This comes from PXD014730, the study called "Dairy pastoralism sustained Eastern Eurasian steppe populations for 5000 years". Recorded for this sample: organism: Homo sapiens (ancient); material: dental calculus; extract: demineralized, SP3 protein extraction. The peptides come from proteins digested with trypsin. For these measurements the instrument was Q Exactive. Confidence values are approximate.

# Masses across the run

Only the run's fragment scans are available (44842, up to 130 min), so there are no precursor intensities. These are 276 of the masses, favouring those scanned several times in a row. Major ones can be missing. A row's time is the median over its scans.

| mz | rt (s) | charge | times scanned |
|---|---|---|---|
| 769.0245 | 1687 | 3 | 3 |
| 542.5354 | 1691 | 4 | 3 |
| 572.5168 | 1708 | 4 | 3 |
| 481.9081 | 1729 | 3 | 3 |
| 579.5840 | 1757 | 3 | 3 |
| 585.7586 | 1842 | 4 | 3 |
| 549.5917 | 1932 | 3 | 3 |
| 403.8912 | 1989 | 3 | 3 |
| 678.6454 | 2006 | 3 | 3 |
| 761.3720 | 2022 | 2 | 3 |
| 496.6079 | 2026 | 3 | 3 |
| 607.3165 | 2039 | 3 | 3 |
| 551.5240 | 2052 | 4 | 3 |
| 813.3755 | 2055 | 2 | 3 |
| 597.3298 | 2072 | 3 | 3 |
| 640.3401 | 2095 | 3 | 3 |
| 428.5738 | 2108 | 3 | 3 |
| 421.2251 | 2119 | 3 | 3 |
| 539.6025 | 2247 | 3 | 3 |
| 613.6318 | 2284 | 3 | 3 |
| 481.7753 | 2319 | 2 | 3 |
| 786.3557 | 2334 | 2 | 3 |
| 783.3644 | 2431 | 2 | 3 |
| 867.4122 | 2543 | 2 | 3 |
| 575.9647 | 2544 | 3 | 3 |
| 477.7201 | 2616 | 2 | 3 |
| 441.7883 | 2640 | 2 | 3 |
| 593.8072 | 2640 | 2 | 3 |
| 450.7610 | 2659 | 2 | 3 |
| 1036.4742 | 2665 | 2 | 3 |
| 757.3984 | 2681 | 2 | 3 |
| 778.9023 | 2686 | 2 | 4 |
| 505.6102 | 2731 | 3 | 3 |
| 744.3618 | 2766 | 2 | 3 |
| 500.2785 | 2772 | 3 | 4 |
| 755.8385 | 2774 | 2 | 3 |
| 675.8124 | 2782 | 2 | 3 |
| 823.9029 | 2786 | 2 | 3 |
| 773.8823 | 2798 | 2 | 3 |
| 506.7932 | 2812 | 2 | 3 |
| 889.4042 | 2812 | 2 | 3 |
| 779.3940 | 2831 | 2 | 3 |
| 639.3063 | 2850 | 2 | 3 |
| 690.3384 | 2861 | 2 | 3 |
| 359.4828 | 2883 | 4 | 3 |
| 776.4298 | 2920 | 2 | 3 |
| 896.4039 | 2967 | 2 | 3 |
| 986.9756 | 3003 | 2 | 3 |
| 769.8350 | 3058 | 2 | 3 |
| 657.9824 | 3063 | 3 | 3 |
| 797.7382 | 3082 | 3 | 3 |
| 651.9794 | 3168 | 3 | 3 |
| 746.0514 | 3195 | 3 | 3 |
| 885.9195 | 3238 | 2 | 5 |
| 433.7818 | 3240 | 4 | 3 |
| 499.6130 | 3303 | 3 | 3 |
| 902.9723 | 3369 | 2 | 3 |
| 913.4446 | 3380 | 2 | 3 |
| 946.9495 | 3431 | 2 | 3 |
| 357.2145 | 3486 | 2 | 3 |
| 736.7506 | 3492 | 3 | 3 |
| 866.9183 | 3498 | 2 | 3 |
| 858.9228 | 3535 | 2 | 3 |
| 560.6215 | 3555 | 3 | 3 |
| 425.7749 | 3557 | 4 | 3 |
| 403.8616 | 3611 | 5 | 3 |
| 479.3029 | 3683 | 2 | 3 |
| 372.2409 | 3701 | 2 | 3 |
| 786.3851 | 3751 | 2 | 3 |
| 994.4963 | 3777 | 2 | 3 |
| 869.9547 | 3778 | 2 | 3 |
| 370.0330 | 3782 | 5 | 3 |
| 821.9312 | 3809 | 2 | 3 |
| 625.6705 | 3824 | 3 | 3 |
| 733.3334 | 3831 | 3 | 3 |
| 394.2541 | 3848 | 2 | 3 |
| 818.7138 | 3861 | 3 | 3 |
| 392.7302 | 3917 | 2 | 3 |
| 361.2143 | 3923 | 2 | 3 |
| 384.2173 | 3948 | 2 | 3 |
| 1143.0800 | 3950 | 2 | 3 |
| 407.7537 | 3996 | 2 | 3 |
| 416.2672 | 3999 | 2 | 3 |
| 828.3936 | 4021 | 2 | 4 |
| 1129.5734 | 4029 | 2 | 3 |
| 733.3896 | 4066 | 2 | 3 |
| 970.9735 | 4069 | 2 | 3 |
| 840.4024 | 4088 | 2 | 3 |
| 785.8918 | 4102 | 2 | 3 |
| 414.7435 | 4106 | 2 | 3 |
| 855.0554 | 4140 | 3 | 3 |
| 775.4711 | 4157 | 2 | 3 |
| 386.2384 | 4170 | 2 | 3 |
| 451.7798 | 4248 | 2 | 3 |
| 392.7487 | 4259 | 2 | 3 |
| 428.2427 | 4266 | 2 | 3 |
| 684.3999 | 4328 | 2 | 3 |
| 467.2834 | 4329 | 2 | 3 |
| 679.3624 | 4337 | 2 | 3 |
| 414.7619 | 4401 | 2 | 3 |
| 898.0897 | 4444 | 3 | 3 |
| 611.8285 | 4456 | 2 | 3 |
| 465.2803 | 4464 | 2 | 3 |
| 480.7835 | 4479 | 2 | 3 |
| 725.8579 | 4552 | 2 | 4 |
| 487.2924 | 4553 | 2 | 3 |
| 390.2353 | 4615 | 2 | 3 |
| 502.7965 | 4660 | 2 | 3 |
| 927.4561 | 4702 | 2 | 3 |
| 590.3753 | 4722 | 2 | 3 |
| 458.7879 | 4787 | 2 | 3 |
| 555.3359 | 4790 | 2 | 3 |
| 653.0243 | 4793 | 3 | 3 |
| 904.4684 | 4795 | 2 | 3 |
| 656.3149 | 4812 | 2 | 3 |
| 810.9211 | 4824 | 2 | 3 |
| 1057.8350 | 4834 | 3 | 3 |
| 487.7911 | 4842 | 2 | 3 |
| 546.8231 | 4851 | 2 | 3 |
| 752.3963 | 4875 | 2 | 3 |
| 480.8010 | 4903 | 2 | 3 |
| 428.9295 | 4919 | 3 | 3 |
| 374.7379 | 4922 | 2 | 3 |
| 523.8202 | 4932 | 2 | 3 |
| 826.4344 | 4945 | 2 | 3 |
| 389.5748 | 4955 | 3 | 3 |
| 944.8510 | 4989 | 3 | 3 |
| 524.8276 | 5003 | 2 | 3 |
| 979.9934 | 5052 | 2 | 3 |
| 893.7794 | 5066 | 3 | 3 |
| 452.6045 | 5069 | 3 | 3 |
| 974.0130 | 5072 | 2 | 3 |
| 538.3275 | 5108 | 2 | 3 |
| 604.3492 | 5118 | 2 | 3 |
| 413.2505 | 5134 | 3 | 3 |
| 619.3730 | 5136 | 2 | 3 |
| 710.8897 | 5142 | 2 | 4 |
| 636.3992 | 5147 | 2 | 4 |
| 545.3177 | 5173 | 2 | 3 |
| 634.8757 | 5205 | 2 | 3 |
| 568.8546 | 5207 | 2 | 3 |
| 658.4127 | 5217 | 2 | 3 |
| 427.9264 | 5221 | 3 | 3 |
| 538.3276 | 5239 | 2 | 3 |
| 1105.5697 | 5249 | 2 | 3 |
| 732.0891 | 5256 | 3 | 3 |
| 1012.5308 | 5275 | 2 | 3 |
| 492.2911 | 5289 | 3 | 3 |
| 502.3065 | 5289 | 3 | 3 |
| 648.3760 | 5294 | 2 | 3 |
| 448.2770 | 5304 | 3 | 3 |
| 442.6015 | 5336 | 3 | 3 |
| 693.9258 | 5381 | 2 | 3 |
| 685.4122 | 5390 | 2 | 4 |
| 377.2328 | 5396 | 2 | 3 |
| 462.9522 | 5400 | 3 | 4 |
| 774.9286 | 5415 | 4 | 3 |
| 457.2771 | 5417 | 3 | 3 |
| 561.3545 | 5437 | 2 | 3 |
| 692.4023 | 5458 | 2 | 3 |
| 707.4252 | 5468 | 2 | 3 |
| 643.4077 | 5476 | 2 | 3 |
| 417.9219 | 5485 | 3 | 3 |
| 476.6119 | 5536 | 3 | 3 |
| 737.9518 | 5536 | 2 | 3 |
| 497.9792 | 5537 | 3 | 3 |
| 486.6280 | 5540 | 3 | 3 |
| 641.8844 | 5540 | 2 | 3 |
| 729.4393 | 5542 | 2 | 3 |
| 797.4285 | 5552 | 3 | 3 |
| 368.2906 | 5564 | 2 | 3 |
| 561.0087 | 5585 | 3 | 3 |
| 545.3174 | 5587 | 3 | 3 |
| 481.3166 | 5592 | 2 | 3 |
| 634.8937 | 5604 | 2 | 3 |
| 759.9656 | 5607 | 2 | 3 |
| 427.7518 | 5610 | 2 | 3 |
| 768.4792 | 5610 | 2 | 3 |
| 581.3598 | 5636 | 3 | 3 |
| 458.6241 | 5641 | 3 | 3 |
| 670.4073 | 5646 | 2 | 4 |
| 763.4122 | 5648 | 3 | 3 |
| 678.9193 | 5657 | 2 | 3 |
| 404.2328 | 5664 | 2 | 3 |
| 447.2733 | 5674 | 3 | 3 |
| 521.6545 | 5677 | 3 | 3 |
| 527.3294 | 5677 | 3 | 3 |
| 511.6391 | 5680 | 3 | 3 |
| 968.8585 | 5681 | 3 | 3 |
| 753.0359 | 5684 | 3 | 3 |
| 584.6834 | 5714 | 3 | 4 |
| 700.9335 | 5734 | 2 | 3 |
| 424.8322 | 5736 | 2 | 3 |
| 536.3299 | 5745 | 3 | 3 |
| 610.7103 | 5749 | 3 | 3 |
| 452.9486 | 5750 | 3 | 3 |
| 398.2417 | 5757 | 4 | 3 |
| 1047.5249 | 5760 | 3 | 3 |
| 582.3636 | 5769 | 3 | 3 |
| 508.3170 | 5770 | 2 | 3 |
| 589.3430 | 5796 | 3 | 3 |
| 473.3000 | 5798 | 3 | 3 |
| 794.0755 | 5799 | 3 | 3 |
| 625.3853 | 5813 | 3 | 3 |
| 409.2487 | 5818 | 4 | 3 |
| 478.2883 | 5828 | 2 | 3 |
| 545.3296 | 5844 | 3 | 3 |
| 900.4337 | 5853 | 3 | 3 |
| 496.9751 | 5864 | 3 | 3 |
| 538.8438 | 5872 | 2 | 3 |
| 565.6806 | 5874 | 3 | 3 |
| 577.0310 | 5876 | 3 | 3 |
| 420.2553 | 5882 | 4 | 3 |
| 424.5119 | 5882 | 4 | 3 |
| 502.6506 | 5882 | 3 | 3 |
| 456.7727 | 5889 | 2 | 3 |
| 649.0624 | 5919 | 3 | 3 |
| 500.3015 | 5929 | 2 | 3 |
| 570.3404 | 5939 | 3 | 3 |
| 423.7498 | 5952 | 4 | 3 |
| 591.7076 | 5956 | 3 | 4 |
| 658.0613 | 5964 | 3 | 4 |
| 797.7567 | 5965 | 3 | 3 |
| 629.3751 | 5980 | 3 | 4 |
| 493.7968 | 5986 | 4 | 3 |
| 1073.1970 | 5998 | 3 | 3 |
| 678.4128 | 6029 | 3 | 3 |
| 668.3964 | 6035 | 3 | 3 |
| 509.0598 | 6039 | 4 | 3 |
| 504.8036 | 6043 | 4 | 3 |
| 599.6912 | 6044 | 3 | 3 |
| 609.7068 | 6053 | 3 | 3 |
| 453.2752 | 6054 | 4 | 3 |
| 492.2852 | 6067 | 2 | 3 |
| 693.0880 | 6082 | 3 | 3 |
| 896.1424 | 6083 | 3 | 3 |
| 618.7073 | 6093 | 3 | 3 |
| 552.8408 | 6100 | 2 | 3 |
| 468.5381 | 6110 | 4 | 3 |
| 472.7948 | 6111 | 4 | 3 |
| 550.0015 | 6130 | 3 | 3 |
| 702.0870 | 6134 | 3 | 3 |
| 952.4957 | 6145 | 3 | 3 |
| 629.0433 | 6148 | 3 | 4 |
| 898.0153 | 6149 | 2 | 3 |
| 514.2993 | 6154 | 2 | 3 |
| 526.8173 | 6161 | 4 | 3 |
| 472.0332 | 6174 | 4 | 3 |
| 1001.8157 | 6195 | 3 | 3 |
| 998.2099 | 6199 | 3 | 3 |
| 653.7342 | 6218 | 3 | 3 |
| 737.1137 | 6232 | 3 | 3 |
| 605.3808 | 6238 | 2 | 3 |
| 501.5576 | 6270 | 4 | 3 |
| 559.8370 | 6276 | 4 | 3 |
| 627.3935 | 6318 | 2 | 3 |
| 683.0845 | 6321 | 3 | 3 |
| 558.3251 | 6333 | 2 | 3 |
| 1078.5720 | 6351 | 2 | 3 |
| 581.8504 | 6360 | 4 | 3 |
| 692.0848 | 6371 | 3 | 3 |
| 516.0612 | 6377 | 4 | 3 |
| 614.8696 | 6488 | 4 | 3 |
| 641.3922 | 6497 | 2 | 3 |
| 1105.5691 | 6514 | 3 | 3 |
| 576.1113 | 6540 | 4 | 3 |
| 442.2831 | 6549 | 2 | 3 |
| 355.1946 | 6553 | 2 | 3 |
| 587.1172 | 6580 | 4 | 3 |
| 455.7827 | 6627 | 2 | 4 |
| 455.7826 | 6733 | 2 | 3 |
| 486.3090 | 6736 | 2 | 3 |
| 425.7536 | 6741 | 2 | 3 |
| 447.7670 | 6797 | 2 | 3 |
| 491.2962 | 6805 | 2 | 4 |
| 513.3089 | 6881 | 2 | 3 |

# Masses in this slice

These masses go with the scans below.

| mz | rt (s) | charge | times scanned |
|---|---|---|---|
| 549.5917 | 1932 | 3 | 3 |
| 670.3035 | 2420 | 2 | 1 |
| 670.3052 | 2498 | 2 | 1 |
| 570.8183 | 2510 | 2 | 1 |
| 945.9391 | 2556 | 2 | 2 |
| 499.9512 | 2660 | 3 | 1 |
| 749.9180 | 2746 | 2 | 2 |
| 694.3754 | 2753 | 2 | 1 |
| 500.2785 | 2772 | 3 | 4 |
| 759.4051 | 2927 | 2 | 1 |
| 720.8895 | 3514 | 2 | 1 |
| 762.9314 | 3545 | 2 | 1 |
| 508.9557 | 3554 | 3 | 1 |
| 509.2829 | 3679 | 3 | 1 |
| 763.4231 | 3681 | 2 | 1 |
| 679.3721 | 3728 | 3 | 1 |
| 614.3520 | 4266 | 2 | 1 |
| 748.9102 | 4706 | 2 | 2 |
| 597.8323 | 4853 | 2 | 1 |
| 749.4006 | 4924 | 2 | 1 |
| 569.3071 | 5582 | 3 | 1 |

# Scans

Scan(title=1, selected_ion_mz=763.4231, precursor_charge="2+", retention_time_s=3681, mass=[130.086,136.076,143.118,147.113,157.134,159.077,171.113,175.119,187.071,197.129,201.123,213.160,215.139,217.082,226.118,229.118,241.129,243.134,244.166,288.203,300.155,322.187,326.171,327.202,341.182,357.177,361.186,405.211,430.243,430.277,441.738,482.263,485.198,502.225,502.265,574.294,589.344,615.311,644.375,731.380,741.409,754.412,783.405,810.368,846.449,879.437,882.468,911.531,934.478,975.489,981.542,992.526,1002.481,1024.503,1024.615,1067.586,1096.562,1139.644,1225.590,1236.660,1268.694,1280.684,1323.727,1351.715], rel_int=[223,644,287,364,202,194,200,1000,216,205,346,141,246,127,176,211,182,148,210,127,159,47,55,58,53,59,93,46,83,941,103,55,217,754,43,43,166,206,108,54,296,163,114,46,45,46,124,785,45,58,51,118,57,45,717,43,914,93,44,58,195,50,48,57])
Proposed sequence: TRQ(deam)DLPAVVDLAAR
Confidence in the match: very strong
Annotation: [(175.12, "y1"), (430.28, "y4"), (644.38, "y6"), (911.53, "y9"), (1024.62, "y10"), (1139.64, "y11"), (1268.69, "y12"), (502.23, "b4"), (615.31, "b5"), (783.41, "b7"), (882.47, "b8"), (441.74, "b8²⁺"), (981.54, "b9"), (1096.56, "b10"), (1280.68, "b12"), (1351.72, "b13"), (241.13, "b2-NH3"), (485.20, "b4-NH3"), (482.26, "b9-H2O²⁺"), (1323.73, "a13"), (754.41, "parent-H2O²⁺"), (143.12, "AV-CO internal"), (171.11, "AV internal"), (201.12, "DL-CO internal"), (229.12, "DL internal"), (300.16, "DLA internal"), (326.17, "DLP internal")]

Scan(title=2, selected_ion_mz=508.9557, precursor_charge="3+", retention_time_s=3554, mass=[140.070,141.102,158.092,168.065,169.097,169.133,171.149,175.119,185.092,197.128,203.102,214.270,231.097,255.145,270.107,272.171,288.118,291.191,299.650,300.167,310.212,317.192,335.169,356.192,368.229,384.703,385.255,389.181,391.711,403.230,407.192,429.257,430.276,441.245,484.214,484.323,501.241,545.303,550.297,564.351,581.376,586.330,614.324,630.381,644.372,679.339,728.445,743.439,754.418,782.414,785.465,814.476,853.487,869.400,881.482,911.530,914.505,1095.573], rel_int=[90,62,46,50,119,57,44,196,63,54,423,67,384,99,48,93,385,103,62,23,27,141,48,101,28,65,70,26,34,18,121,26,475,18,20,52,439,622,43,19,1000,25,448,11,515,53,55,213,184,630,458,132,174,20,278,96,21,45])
Relative to scan 1, the neutral mass is about 0.99 Da lighter. Shared peaks include that scan's y1, y4, y6 and y9. Moved by the same mass, divided by the ion's charge: that scan's b4 to 501.24, b5 to 614.32, b7 to 782.41, b8 to 881.48, b8²⁺ to 441.25.
Proposed sequence: TRQDLPAVVDLAAR
Confidence in the match: very strong
Annotation: [(175.12, "y1"), (317.19, "y3"), (430.28, "y4"), (545.30, "y5"), (644.37, "y6"), (743.44, "y7"), (814.48, "y8"), (911.53, "y9"), (501.24, "b4"), (614.32, "b5"), (356.19, "b6²⁺"), (782.41, "b7"), (391.71, "b7²⁺"), (881.48, "b8"), (441.25, "b8²⁺"), (1095.57, "b10"), (158.09, "y1-NH3"), (300.17, "y3-NH3"), (484.21, "b4-NH3"), (586.33, "a5"), (754.42, "a7"), (853.49, "a8"), (141.10, "PA-CO internal"), (169.10, "PA internal")]

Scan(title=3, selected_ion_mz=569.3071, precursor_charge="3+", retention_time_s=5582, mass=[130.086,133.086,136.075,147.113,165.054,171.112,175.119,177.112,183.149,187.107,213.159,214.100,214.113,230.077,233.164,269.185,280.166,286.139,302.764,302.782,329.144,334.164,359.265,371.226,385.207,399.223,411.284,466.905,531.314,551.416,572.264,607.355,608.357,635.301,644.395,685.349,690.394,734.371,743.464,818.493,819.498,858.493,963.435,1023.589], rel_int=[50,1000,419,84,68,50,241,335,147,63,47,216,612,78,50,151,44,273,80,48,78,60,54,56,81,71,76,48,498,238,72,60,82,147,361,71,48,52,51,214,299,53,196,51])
Proposed sequence: no reliable match

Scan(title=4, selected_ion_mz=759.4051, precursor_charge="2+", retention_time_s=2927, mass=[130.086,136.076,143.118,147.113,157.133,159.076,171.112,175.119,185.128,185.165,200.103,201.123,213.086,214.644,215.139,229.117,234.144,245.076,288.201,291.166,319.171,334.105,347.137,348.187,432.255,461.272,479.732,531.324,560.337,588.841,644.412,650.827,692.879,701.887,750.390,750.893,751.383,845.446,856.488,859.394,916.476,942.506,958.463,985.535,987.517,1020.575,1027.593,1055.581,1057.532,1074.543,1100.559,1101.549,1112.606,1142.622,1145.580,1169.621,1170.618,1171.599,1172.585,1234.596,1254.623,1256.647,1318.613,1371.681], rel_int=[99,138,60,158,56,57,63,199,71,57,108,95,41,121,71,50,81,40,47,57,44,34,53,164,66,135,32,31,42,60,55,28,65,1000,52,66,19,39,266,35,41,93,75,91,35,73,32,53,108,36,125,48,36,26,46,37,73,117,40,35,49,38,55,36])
Proposed sequence: DPERPYTVVLGGSK
Confidence in the match: very strong
Annotation: [(147.11, "y1"), (234.14, "y2"), (291.17, "y3"), (348.19, "y4"), (461.27, "y5"), (560.34, "y6"), (1020.58, "y10"), (588.84, "y11²⁺"), (701.89, "y13²⁺"), (213.09, "b2"), (859.39, "b7"), (958.46, "b8"), (479.73, "b8²⁺"), (1057.53, "b9"), (1170.62, "b10"), (1371.68, "b13"), (130.09, "y1-NH3"), (692.88, "y13-H2O²⁺"), (1142.62, "a10"), (750.39, "parent-H2O²⁺"), (750.89, "parent-NH3²⁺"), (143.12, "LG-CO internal"), (171.11, "LG internal"), (201.12, "TV internal"), (136.08, "imm. Y")]

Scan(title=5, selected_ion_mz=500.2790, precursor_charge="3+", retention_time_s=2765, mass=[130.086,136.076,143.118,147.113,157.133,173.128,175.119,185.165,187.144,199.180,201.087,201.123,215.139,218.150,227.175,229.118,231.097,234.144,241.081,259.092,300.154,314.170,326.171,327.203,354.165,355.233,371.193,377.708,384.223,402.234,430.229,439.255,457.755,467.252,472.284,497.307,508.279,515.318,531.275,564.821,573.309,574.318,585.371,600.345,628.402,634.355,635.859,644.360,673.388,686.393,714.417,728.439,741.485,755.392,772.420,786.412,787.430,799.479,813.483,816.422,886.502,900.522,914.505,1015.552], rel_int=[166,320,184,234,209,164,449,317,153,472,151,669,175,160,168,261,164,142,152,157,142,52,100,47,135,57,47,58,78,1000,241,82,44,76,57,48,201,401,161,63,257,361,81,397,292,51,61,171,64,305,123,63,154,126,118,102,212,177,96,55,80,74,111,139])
Proposed sequence: DLAAITGQ(deam)KPQVTR
Confidence in the match: strong
Annotation: [(175.12, "y1"), (600.35, "y5"), (728.44, "y6"), (914.51, "y8"), (457.76, "y8²⁺"), (1015.55, "y9"), (508.28, "y9²⁺"), (564.82, "y10²⁺"), (635.86, "y12²⁺"), (229.12, "b2"), (300.15, "b3"), (371.19, "b4"), (201.12, "a2")]

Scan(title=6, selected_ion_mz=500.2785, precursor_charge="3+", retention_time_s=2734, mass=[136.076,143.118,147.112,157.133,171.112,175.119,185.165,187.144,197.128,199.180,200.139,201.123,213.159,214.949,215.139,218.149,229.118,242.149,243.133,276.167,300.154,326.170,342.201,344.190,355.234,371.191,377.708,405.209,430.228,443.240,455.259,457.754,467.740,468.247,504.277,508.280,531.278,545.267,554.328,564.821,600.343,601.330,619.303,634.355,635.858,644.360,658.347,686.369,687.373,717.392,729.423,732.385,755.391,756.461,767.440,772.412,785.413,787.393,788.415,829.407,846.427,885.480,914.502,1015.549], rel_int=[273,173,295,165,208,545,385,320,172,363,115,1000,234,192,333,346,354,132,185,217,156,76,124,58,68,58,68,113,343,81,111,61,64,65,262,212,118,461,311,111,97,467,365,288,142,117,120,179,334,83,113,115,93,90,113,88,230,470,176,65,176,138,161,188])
The same precursor as scan 5. A modification may sit on another residue here, which would move the fragments between the two sites. The peaks in common include scan 5's b4, y1, y8, y8²⁺, y9, y9²⁺, y10²⁺ and y12²⁺.
Proposed sequence: DLAAITGQKPQ(deam)VTR
Confidence in the match: strong
Annotation: [(175.12, "y1"), (276.17, "y2"), (504.28, "y4"), (601.33, "y5"), (729.42, "y6"), (914.50, "y8"), (457.75, "y8²⁺"), (1015.55, "y9"), (508.28, "y9²⁺"), (564.82, "y10²⁺"), (600.34, "y11²⁺"), (635.86, "y12²⁺"), (229.12, "b2"), (300.15, "b3"), (371.19, "b4"), (201.12, "a2"), (326.17, "PQ(deam)V internal")]

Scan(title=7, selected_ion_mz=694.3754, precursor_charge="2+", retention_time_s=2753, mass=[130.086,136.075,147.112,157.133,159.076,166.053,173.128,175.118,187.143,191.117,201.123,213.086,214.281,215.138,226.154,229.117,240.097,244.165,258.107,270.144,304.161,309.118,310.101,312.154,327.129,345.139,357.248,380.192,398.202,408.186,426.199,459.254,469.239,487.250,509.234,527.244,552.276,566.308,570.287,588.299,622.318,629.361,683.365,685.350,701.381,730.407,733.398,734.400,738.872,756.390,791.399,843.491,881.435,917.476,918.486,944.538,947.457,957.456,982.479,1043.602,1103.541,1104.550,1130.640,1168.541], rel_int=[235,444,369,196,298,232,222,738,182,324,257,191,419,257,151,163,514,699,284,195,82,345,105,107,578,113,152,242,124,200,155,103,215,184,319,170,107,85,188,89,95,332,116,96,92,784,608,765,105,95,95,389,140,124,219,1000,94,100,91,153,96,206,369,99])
Proposed sequence: EQSVTITGGSALPK
Confidence in the match: very strong
Annotation: [(147.11, "y1"), (244.17, "y2"), (357.25, "y3"), (629.36, "y7"), (730.41, "y8"), (843.49, "y9"), (944.54, "y10"), (1043.60, "y11"), (1130.64, "y12"), (258.11, "b2"), (345.14, "b3"), (130.09, "y1-NH3"), (226.15, "y2-H2O"), (240.10, "b2-H2O"), (327.13, "b3-H2O"), (426.20, "b4-H2O"), (527.24, "b5-H2O")]

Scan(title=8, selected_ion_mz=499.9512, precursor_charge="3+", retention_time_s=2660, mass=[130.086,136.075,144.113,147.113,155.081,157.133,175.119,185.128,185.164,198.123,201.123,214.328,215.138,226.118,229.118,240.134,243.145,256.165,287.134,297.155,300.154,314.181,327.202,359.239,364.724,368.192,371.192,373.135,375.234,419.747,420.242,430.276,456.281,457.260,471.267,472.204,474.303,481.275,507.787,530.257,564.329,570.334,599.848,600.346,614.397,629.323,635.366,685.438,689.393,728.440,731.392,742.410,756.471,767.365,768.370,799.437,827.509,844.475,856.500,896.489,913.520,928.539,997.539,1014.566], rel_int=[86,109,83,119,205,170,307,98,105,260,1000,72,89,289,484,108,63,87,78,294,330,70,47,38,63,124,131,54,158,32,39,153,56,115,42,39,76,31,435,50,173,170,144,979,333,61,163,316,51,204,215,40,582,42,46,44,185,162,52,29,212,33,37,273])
Compared with scan 6, this peptide measures about 0.98 Da lighter. The peaks in common include that scan's b2, b3, b4 and y1. Shifted by that mass, divided by the ion's charge: scan 6's y5 to 600.35, y6 to 728.44, y8 to 913.52, y8²⁺ to 457.26, y9 to 1014.57.
Proposed sequence: DLAAITGQKPQVTR
Confidence in the match: very strong
Annotation: [(175.12, "y1"), (375.23, "y3"), (600.35, "y5"), (728.44, "y6"), (364.72, "y6²⁺"), (856.50, "y7"), (913.52, "y8"), (457.26, "y8²⁺"), (1014.57, "y9"), (507.79, "y9²⁺"), (564.33, "y10²⁺"), (599.85, "y11²⁺"), (635.37, "y12²⁺"), (229.12, "b2"), (300.15, "b3"), (371.19, "b4"), (243.15, "y4-H2O²⁺"), (419.75, "y7-H2O²⁺"), (420.24, "y7-NH3²⁺"), (896.49, "y8-NH3"), (997.54, "y9-NH3"), (201.12, "a2"), (157.13, "LA-CO internal"), (185.13, "LA internal"), (198.12, "PQ-CO internal"), (215.14, "IT internal"), (226.12, "PQ internal"), (256.17, "LAA internal"), (287.13, "TGQ internal"), (314.18, "GQK internal")]

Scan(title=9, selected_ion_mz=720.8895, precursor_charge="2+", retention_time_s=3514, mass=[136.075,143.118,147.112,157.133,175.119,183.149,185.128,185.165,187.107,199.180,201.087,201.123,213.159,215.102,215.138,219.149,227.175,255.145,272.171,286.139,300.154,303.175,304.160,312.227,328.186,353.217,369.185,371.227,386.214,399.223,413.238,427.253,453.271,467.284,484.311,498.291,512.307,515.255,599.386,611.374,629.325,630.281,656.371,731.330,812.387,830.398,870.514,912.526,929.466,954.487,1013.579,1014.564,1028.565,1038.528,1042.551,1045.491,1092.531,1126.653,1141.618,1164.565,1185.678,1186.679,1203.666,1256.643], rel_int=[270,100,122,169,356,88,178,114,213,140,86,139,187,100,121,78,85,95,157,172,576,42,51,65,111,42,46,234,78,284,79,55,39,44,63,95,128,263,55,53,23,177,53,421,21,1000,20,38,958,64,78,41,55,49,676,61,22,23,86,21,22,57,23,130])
Proposed sequence: LADVLVVTDENPR
Confidence in the match: very strong
Annotation: [(175.12, "y1"), (272.17, "y2"), (386.21, "y3"), (515.26, "y4"), (630.28, "y5"), (731.33, "y6"), (830.40, "y7"), (929.47, "y8"), (1042.55, "y9"), (1141.62, "y10"), (1256.64, "y11"), (185.13, "b2"), (300.15, "b3"), (399.22, "b4"), (512.31, "b5"), (611.37, "b6"), (255.15, "y2-NH3"), (369.19, "y3-NH3"), (812.39, "y7-H2O"), (157.13, "a2"), (371.23, "a4"), (484.31, "a5"), (185.17, "VL-CO internal"), (187.11, "DV-CO internal"), (201.12, "VT internal"), (213.16, "VL internal"), (215.10, "DV internal"), (286.14, "ADV internal"), (312.23, "VLV internal"), (328.19, "DVL internal"), (427.25, "DVLV internal")]

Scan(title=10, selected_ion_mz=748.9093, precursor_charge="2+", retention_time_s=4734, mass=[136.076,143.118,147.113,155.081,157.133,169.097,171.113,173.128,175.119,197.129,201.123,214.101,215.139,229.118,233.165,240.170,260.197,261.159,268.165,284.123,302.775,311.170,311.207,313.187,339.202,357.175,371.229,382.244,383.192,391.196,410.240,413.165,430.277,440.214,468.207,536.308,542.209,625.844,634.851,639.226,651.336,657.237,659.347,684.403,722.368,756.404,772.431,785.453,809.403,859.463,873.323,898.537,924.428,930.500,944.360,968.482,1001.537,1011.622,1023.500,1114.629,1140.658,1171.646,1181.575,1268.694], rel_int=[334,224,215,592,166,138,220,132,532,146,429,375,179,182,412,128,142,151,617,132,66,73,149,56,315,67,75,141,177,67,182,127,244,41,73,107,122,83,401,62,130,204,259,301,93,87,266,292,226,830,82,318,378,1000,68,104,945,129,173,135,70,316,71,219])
Proposed sequence: DIPGLAASINDLAAR
Confidence in the match: very strong
Annotation: [(175.12, "y1"), (430.28, "y4"), (659.35, "y6"), (772.43, "y7"), (859.46, "y8"), (930.50, "y9"), (1001.54, "y10"), (1114.63, "y11"), (1171.65, "y12"), (1268.69, "y13"), (634.85, "y13²⁺"), (229.12, "b2"), (383.19, "b4"), (625.84, "y13-H2O²⁺"), (201.12, "a2"), (143.12, "GL-CO internal"), (155.08, "PG internal"), (171.11, "GL internal"), (268.17, "IPG internal"), (313.19, "GLAA internal"), (339.20, "PGLA internal"), (410.24, "PGLAA internal")]

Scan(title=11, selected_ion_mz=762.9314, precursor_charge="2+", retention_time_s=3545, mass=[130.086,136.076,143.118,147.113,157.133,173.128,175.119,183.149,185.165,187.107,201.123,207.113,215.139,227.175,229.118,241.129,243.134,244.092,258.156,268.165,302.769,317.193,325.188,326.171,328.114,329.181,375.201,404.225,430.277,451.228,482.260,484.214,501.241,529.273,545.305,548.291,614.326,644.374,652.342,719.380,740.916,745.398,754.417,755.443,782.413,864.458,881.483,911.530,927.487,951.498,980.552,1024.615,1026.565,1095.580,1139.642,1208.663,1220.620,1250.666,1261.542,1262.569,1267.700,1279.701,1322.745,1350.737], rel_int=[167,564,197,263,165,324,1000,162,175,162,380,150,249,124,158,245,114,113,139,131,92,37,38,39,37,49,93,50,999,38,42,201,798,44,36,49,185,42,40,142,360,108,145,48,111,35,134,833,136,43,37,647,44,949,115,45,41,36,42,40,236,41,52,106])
The same neutral mass as scan 2, in a different charge state and at about the same time. Shared peaks include that scan's b8, b10, y1, y3, y4, y5, y6 and y9.
Proposed sequence: TRQDLPAVVDLAAR
Confidence in the match: very strong
Annotation: [(175.12, "y1"), (317.19, "y3"), (430.28, "y4"), (545.31, "y5"), (644.37, "y6"), (911.53, "y9"), (1024.62, "y10"), (1139.64, "y11"), (1267.70, "y12"), (258.16, "b2"), (501.24, "b4"), (614.33, "b5"), (782.41, "b7"), (881.48, "b8"), (980.55, "b9"), (1095.58, "b10"), (548.29, "b10²⁺"), (1208.66, "b11"), (1279.70, "b12"), (1350.74, "b13"), (1250.67, "y12-NH3"), (241.13, "b2-NH3"), (484.21, "b4-NH3"), (864.46, "b8-NH3"), (1322.75, "a13"), (754.42, "parent-NH3²⁺"), (201.12, "DL-CO internal"), (229.12, "DL internal"), (244.09, "QD internal"), (268.17, "PAV internal"), (326.17, "DLP internal"), (482.26, "PAVVD internal")]

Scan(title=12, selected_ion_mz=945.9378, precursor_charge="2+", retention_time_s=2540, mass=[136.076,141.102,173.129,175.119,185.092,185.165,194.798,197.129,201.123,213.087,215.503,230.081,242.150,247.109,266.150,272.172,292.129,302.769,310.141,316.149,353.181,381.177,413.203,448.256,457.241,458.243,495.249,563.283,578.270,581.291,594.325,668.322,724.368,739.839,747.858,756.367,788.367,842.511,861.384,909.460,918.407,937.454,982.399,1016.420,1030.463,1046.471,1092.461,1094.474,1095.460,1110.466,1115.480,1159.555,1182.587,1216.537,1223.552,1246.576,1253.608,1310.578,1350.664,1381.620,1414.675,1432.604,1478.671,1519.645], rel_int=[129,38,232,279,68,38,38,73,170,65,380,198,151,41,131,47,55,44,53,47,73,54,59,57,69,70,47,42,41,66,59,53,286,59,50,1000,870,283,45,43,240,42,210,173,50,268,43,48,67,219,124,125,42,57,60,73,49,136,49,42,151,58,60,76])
Proposed sequence: SIDPPASIQGAM(ox)EQQM(ox)R
Confidence in the match: very strong
Annotation: [(175.12, "y1"), (578.27, "y4"), (982.40, "y8"), (1110.47, "y9"), (1223.55, "y10"), (1310.58, "y11"), (1381.62, "y12"), (1478.67, "y13"), (739.84, "y13²⁺"), (788.37, "y14²⁺"), (201.12, "b2"), (316.15, "b3"), (413.20, "b4"), (581.29, "b6"), (668.32, "b7"), (909.46, "b9"), (861.38, "y7-CH4SO"), (918.41, "y8-CH4SO"), (1046.47, "y9-CH4SO"), (1092.46, "y9-H2O"), (1159.56, "y10-CH4SO"), (1246.58, "y11-CH4SO"), (1414.68, "y13-CH4SO"), (756.37, "y14-CH4SO²⁺"), (563.28, "b6-H2O"), (173.13, "a2"), (266.15, "PPA internal"), (310.14, "DPP internal"), (353.18, "PPAS internal"), (381.18, "DPPA internal"), (594.33, "PPASIQ internal")]

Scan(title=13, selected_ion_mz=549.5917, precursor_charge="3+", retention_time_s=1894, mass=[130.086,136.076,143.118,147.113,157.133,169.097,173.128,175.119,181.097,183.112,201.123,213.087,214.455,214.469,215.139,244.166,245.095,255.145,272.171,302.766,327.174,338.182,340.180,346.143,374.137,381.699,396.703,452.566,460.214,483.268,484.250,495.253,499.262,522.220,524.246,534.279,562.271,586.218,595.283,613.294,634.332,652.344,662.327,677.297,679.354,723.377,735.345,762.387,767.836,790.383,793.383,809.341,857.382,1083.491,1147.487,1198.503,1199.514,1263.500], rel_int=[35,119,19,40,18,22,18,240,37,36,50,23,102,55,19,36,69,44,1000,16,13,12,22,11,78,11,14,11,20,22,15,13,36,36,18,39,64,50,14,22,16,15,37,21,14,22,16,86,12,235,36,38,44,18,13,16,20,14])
Proposed sequence: LDNRYQPM(ox)EPN(deam)PR
Confidence in the match: strong
Annotation: [(175.12, "y1"), (272.17, "y2"), (484.25, "y4"), (613.29, "y5"), (857.38, "y7"), (499.26, "b4"), (662.33, "b5"), (790.38, "b6"), (255.15, "y2-NH3"), (595.28, "y5-H2O"), (793.38, "y7-CH4SO"), (201.12, "a2"), (634.33, "a5"), (762.39, "a6"), (213.09, "PN(deam) internal"), (245.10, "PM(ox) internal"), (374.14, "PM(ox)E internal"), (562.27, "NRYQ internal"), (586.22, "PM(ox)EPN(deam) internal"), (136.08, "imm. Y")]

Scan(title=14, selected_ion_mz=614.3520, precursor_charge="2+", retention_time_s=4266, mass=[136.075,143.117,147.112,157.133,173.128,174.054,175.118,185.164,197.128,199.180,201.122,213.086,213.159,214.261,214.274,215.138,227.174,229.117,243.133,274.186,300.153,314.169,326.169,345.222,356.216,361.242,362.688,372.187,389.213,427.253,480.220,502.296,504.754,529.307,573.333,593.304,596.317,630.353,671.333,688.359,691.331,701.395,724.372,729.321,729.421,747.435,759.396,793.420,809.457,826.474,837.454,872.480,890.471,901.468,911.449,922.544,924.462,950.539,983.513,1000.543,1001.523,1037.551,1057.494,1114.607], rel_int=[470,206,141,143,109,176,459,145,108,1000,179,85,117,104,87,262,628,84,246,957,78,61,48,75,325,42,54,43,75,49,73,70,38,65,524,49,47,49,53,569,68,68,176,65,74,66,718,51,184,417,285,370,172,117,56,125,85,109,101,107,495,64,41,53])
Proposed sequence: LLELADALDVR
Confidence in the match: very strong
Annotation: [(175.12, "y1"), (274.19, "y2"), (389.21, "y3"), (502.30, "y4"), (573.33, "y5"), (688.36, "y6"), (759.40, "y7"), (872.48, "y8"), (1001.52, "y9"), (1114.61, "y10"), (227.17, "b2"), (356.22, "b3"), (372.19, "y3-NH3"), (671.33, "y6-NH3"), (983.51, "y9-H2O"), (199.18, "a2"), (201.12, "LD-CO internal"), (215.14, "LE-CO internal"), (229.12, "LD internal"), (243.13, "LE internal"), (300.15, "LAD internal"), (314.17, "ELA internal"), (427.25, "LELA internal")]

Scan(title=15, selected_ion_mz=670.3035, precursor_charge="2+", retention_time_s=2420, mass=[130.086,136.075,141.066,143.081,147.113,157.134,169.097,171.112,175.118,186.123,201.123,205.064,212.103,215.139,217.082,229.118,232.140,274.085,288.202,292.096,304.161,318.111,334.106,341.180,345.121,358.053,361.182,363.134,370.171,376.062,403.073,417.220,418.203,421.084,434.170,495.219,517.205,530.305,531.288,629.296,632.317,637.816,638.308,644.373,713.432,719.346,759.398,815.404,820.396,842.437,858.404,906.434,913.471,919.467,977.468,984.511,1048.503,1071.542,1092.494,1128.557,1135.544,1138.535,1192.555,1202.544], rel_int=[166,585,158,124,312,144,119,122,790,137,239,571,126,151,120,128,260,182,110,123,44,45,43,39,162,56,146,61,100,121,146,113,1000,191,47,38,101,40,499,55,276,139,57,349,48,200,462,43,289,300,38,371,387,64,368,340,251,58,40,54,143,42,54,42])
Proposed sequence: M(diox)GAAAM(ox)DLIGEGR
Confidence in the match: strong
Annotation: [(175.12, "y1"), (232.14, "y2"), (361.18, "y3"), (418.20, "y4"), (531.29, "y5"), (644.37, "y6"), (759.40, "y7"), (906.43, "y8"), (977.47, "y9"), (1048.50, "y10"), (292.10, "b3"), (363.13, "b4"), (434.17, "b5"), (842.44, "y8-CH4SO"), (913.47, "y9-CH4SO"), (984.51, "y10-CH4SO"), (274.09, "b3-H2O"), (345.12, "b4-H2O"), (517.21, "b6-CH4SO"), (858.40, "b9-CH4SO"), (143.08, "AA internal"), (171.11, "IG internal"), (201.12, "DL-CO internal"), (229.12, "DL internal"), (334.11, "AM(ox)D internal")]

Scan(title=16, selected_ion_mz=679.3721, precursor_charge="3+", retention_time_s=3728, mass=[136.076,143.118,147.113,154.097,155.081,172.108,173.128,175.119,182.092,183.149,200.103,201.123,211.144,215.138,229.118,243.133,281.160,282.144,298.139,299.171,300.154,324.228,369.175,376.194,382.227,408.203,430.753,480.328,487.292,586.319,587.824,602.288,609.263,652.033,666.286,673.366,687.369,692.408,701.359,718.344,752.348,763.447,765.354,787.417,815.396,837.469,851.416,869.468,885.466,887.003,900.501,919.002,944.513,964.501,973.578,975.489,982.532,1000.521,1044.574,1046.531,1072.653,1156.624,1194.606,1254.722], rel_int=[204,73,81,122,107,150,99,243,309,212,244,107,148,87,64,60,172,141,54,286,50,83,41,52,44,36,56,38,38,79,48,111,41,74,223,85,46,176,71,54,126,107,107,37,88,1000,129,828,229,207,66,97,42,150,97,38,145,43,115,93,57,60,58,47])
Proposed sequence: QAVPLIRPDAPLVGTGM(ox)ER
Confidence in the match: strong
Annotation: [(175.12, "y1"), (609.26, "y5"), (666.29, "y6"), (765.35, "y7"), (975.49, "y9"), (1046.53, "y10"), (869.47, "y16²⁺"), (919.00, "y17²⁺"), (200.10, "b2"), (299.17, "b3"), (602.29, "y6-CH4SO"), (701.36, "y7-CH4SO"), (982.53, "y10-CH4SO"), (1194.61, "y12-CH4SO"), (837.47, "y16-CH4SO²⁺"), (887.00, "y17-CH4SO²⁺"), (182.09, "b2-H2O"), (281.16, "b3-H2O"), (282.14, "b3-NH3"), (1044.57, "b10-NH3"), (1254.72, "b12-NH3"), (172.11, "a2"), (673.37, "parent-H2O³⁺"), (324.23, "PLI internal"), (480.33, "PLIR internal"), (692.41, "PLIRPD internal")]

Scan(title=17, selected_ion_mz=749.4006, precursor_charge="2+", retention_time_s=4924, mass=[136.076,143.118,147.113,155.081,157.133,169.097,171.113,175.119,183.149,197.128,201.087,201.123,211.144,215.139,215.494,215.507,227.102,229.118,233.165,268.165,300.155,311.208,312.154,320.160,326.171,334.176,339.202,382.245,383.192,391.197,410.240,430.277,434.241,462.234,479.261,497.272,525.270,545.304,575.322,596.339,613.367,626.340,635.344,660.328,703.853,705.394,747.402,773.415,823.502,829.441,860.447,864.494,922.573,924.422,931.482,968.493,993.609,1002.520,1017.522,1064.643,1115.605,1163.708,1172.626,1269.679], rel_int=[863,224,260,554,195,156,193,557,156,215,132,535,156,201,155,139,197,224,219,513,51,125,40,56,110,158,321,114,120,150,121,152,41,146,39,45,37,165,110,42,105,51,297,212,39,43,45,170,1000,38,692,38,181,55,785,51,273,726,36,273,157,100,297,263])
Relative to scan 10, the neutral mass is about 0.98 Da heavier. Shared peaks include scan 10's b2, b4, y1 and y4. Moved by the same mass: that scan's y6 to 660.33, y7 to 773.42, y8 to 860.45, y9 to 931.48, y10 to 1002.52.
Proposed sequence: DIPGLAASIN(deam)DLAAR
Confidence in the match: very strong
Annotation: [(175.12, "y1"), (430.28, "y4"), (545.30, "y5"), (660.33, "y6"), (773.42, "y7"), (860.45, "y8"), (931.48, "y9"), (1002.52, "y10"), (1115.61, "y11"), (1172.63, "y12"), (1269.68, "y13"), (635.34, "y13²⁺"), (229.12, "b2"), (326.17, "b3"), (383.19, "b4"), (626.34, "y13-H2O²⁺"), (201.12, "a2"), (268.17, "IPG internal"), (300.16, "DLA internal"), (339.20, "PGLA internal"), (410.24, "PGLAA internal"), (497.27, "PGLAAS internal")]

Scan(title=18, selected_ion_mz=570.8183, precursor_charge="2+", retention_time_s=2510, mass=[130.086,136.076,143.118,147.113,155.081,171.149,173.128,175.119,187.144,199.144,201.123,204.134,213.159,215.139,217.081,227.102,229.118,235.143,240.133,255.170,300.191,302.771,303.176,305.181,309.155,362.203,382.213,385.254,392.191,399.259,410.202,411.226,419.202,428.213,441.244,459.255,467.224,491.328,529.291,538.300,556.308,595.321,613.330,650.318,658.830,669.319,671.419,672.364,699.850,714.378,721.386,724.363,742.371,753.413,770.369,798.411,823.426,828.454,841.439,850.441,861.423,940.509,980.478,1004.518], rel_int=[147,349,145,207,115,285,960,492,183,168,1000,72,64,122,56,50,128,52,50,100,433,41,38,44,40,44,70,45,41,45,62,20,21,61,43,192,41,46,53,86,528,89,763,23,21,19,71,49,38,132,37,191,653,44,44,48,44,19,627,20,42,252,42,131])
Proposed sequence: SLVVEGPPGTGK
Confidence in the match: very strong
Annotation: [(147.11, "y1"), (204.13, "y2"), (305.18, "y3"), (362.20, "y4"), (459.26, "y5"), (556.31, "y6"), (613.33, "y7"), (742.37, "y8"), (841.44, "y9"), (940.51, "y10"), (201.12, "b2"), (300.19, "b3"), (399.26, "b4"), (130.09, "y1-NH3"), (441.24, "y5-H2O"), (538.30, "y6-H2O"), (595.32, "y7-H2O"), (724.36, "y8-H2O"), (823.43, "y9-H2O"), (173.13, "a2"), (155.08, "GP internal"), (171.15, "VV-CO internal"), (199.14, "VV internal"), (213.16, "LV internal"), (229.12, "VE internal"), (309.16, "GPPG internal"), (410.20, "PPGTG internal")]

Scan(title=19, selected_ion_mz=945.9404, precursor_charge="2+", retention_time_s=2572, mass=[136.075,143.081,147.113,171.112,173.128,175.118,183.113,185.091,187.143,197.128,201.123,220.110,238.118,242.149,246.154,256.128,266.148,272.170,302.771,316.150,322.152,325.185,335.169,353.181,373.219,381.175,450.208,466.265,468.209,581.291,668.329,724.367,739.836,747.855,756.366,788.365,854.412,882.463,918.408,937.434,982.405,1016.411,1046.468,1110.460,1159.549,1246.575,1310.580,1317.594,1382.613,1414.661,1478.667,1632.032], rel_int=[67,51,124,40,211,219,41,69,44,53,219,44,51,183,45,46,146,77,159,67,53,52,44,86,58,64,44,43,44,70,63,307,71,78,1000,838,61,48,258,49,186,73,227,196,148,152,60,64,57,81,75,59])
Same precursor as scan 12. Recurring here: scan 12's b7, y1, y8, y9, y11, y13, y13²⁺ and y14²⁺.
Proposed sequence: SIDPPASIQGAM(ox)EQQM(ox)R
Confidence in the match: very strong
Annotation: [(175.12, "y1"), (322.15, "y2"), (450.21, "y3"), (982.41, "y8"), (1110.46, "y9"), (1310.58, "y11"), (1478.67, "y13"), (739.84, "y13²⁺"), (788.37, "y14²⁺"), (201.12, "b2"), (316.15, "b3"), (581.29, "b6"), (668.33, "b7"), (918.41, "y8-CH4SO"), (1046.47, "y9-CH4SO"), (1159.55, "y10-CH4SO"), (1246.58, "y11-CH4SO"), (1414.66, "y13-CH4SO"), (756.37, "y14-CH4SO²⁺"), (183.11, "b2-H2O"), (173.13, "a2"), (238.12, "PAS-H2O internal"), (256.13, "PAS internal"), (266.15, "PPA internal"), (353.18, "PPAS internal"), (381.18, "DPPA internal"), (466.27, "PPASI internal")]

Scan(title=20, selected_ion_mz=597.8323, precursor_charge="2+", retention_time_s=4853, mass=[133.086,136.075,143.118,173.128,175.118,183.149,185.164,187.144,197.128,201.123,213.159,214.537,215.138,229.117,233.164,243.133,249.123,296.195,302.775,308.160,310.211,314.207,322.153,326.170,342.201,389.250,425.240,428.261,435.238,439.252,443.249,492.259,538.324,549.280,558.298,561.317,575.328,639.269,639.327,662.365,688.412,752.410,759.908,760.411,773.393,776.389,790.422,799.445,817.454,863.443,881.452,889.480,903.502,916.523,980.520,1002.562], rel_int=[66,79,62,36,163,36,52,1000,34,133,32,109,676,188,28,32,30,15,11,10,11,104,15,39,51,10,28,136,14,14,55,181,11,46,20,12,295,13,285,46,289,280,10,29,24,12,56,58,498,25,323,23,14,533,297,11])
Proposed sequence: TLVELFGLM(ox)R
Confidence in the match: very strong
Annotation: [(175.12, "y1"), (322.15, "y2"), (435.24, "y3"), (492.26, "y4"), (639.33, "y5"), (752.41, "y6"), (881.45, "y7"), (980.52, "y8"), (215.14, "b2"), (314.21, "b3"), (443.25, "b4"), (428.26, "y4-CH4SO"), (575.33, "y5-CH4SO"), (688.41, "y6-CH4SO"), (817.45, "y7-CH4SO"), (863.44, "y7-H2O"), (916.52, "y8-CH4SO"), (197.13, "b2-H2O"), (296.20, "b3-H2O"), (425.24, "b4-H2O"), (538.32, "b5-H2O"), (187.14, "a2"), (185.16, "LV-CO internal"), (201.12, "VE-CO internal"), (213.16, "LV internal"), (229.12, "VE internal"), (243.13, "EL internal"), (342.20, "LVE internal")]

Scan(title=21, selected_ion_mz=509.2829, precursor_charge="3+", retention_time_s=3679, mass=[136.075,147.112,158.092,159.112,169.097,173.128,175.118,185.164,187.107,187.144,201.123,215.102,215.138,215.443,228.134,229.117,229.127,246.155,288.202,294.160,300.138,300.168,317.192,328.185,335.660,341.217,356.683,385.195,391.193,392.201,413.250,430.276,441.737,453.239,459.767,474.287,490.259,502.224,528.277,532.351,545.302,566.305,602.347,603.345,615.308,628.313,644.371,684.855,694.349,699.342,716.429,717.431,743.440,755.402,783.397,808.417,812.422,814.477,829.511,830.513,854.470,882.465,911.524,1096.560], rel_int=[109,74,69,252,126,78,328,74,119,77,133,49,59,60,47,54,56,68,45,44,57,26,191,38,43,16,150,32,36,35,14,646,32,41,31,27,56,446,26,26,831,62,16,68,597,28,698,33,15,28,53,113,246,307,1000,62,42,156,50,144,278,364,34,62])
The same neutral mass as scan 1, in a different charge state and at about the same time. The peaks in common include scan 1's b7, b8, b8²⁺, b10, y1, y4, y6 and y9.
Proposed sequence: TRQ(deam)DLPAVVDLAAR
Confidence in the match: strong
Annotation: [(175.12, "y1"), (246.16, "y2"), (317.19, "y3"), (430.28, "y4"), (545.30, "y5"), (644.37, "y6"), (743.44, "y7"), (814.48, "y8"), (911.52, "y9"), (502.22, "b4"), (615.31, "b5"), (356.68, "b6²⁺"), (783.40, "b7"), (392.20, "b7²⁺"), (882.47, "b8"), (441.74, "b8²⁺"), (1096.56, "b10"), (158.09, "y1-NH3"), (229.13, "y2-NH3"), (300.17, "y3-NH3"), (413.25, "y4-NH3"), (528.28, "y5-NH3"), (694.35, "b6-H2O"), (755.40, "a7"), (854.47, "a8"), (169.10, "PA internal"), (187.11, "VD-CO internal"), (201.12, "DL-CO internal"), (215.10, "VD internal"), (229.12, "DL internal"), (328.19, "VDL internal")]

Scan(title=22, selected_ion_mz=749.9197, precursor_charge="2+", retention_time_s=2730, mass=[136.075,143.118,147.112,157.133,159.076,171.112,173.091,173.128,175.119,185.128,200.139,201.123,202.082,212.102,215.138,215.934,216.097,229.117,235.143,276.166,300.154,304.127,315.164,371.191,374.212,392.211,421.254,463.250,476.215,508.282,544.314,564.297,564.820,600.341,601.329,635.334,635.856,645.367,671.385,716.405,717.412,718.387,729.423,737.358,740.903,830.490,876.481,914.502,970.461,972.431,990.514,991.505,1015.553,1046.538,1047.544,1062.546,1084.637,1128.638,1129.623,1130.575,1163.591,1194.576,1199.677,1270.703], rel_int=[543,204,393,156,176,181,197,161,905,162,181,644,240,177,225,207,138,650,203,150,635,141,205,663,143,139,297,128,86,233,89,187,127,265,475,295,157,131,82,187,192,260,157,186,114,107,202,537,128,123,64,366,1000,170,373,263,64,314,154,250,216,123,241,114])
The same neutral mass as scan 5, at another charge. A modification may sit on another residue here, which would move the fragments between the two sites. Shared peaks include scan 5's b3, b4, y1, y8, y9, y9²⁺, y10²⁺ and y12²⁺.
Proposed sequence: DLAAITGQKPQ(deam)VTR
Confidence in the match: strong
Annotation: [(175.12, "y1"), (276.17, "y2"), (601.33, "y5"), (729.42, "y6"), (914.50, "y8"), (1015.55, "y9"), (508.28, "y9²⁺"), (1128.64, "y10"), (564.82, "y10²⁺"), (1199.68, "y11"), (600.34, "y11²⁺"), (1270.70, "y12"), (635.86, "y12²⁺"), (229.12, "b2"), (300.15, "b3"), (371.19, "b4"), (201.12, "a2"), (740.90, "parent-H2O²⁺"), (157.13, "LA-CO internal"), (159.08, "TG internal"), (185.13, "LA internal"), (215.14, "IT internal")]

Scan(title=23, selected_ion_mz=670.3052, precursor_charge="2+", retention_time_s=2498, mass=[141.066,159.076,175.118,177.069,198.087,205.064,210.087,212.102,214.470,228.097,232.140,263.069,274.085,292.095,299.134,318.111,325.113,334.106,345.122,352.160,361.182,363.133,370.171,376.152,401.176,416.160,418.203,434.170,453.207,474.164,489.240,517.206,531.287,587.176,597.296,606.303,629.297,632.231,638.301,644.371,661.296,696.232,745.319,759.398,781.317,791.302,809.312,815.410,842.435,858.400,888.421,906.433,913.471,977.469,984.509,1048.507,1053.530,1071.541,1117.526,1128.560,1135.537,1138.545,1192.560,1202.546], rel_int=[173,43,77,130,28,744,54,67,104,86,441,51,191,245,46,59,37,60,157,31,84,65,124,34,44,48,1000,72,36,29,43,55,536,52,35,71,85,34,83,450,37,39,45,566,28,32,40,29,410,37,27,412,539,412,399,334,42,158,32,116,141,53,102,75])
Same precursor as scan 15. Recurring here: scan 15's y3, y4, y5, y6, y7, y8, y9 and y10.
Proposed sequence: M(diox)GAAAM(ox)DLIGEGR
Confidence in the match: strong
Annotation: [(175.12, "y1"), (232.14, "y2"), (361.18, "y3"), (418.20, "y4"), (531.29, "y5"), (644.37, "y6"), (759.40, "y7"), (906.43, "y8"), (977.47, "y9"), (489.24, "y9²⁺"), (1048.51, "y10"), (292.10, "b3"), (363.13, "b4"), (434.17, "b5"), (696.23, "b7"), (809.31, "b8"), (401.18, "y4-NH3"), (842.44, "y8-CH4SO"), (888.42, "y8-H2O"), (913.47, "y9-CH4SO"), (984.51, "y10-CH4SO"), (274.09, "b3-H2O"), (345.12, "b4-H2O"), (416.16, "b5-H2O"), (517.21, "b6-CH4SO"), (632.23, "b7-CH4SO"), (745.32, "b8-CH4SO"), (791.30, "b8-H2O"), (858.40, "b9-CH4SO"), (781.32, "a8"), (638.30, "parent-CH4SO²⁺"), (661.30, "parent-H2O²⁺"), (263.07, "M(ox)D internal"), (334.11, "AM(ox)D internal"), (376.15, "M(ox)DL internal")]

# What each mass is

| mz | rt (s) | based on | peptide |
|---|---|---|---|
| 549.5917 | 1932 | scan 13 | LDNRYQPM(ox)EPN(deam)PR |
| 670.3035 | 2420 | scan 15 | M(diox)GAAAM(ox)DLIGEGR |
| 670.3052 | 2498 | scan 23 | M(diox)GAAAM(ox)DLIGEGR |
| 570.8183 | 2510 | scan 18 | SLVVEGPPGTGK |
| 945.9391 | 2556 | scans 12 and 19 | SIDPPASIQGAM(ox)EQQM(ox)R |
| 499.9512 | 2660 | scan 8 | DLAAITGQKPQVTR |
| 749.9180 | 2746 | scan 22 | DLAAITGQKPQ(deam)VTR |
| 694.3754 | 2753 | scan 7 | EQSVTITGGSALPK |
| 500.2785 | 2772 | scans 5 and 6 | DLAAITGQ(deam)KPQVTR |
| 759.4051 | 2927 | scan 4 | DPERPYTVVLGGSK |
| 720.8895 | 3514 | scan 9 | LADVLVVTDENPR |
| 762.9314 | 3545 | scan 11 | TRQDLPAVVDLAAR |
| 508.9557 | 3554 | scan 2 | TRQDLPAVVDLAAR |
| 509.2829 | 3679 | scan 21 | TRQ(deam)DLPAVVDLAAR |
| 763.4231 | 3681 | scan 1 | TRQ(deam)DLPAVVDLAAR |
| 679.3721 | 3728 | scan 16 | QAVPLIRPDAPLVGTGM(ox)ER |
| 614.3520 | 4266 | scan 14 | LLELADALDVR |
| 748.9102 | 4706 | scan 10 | DIPGLAASINDLAAR |
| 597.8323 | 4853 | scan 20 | TLVELFGLM(ox)R |
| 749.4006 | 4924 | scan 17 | DIPGLAASIN(deam)DLAAR |
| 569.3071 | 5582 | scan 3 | no label |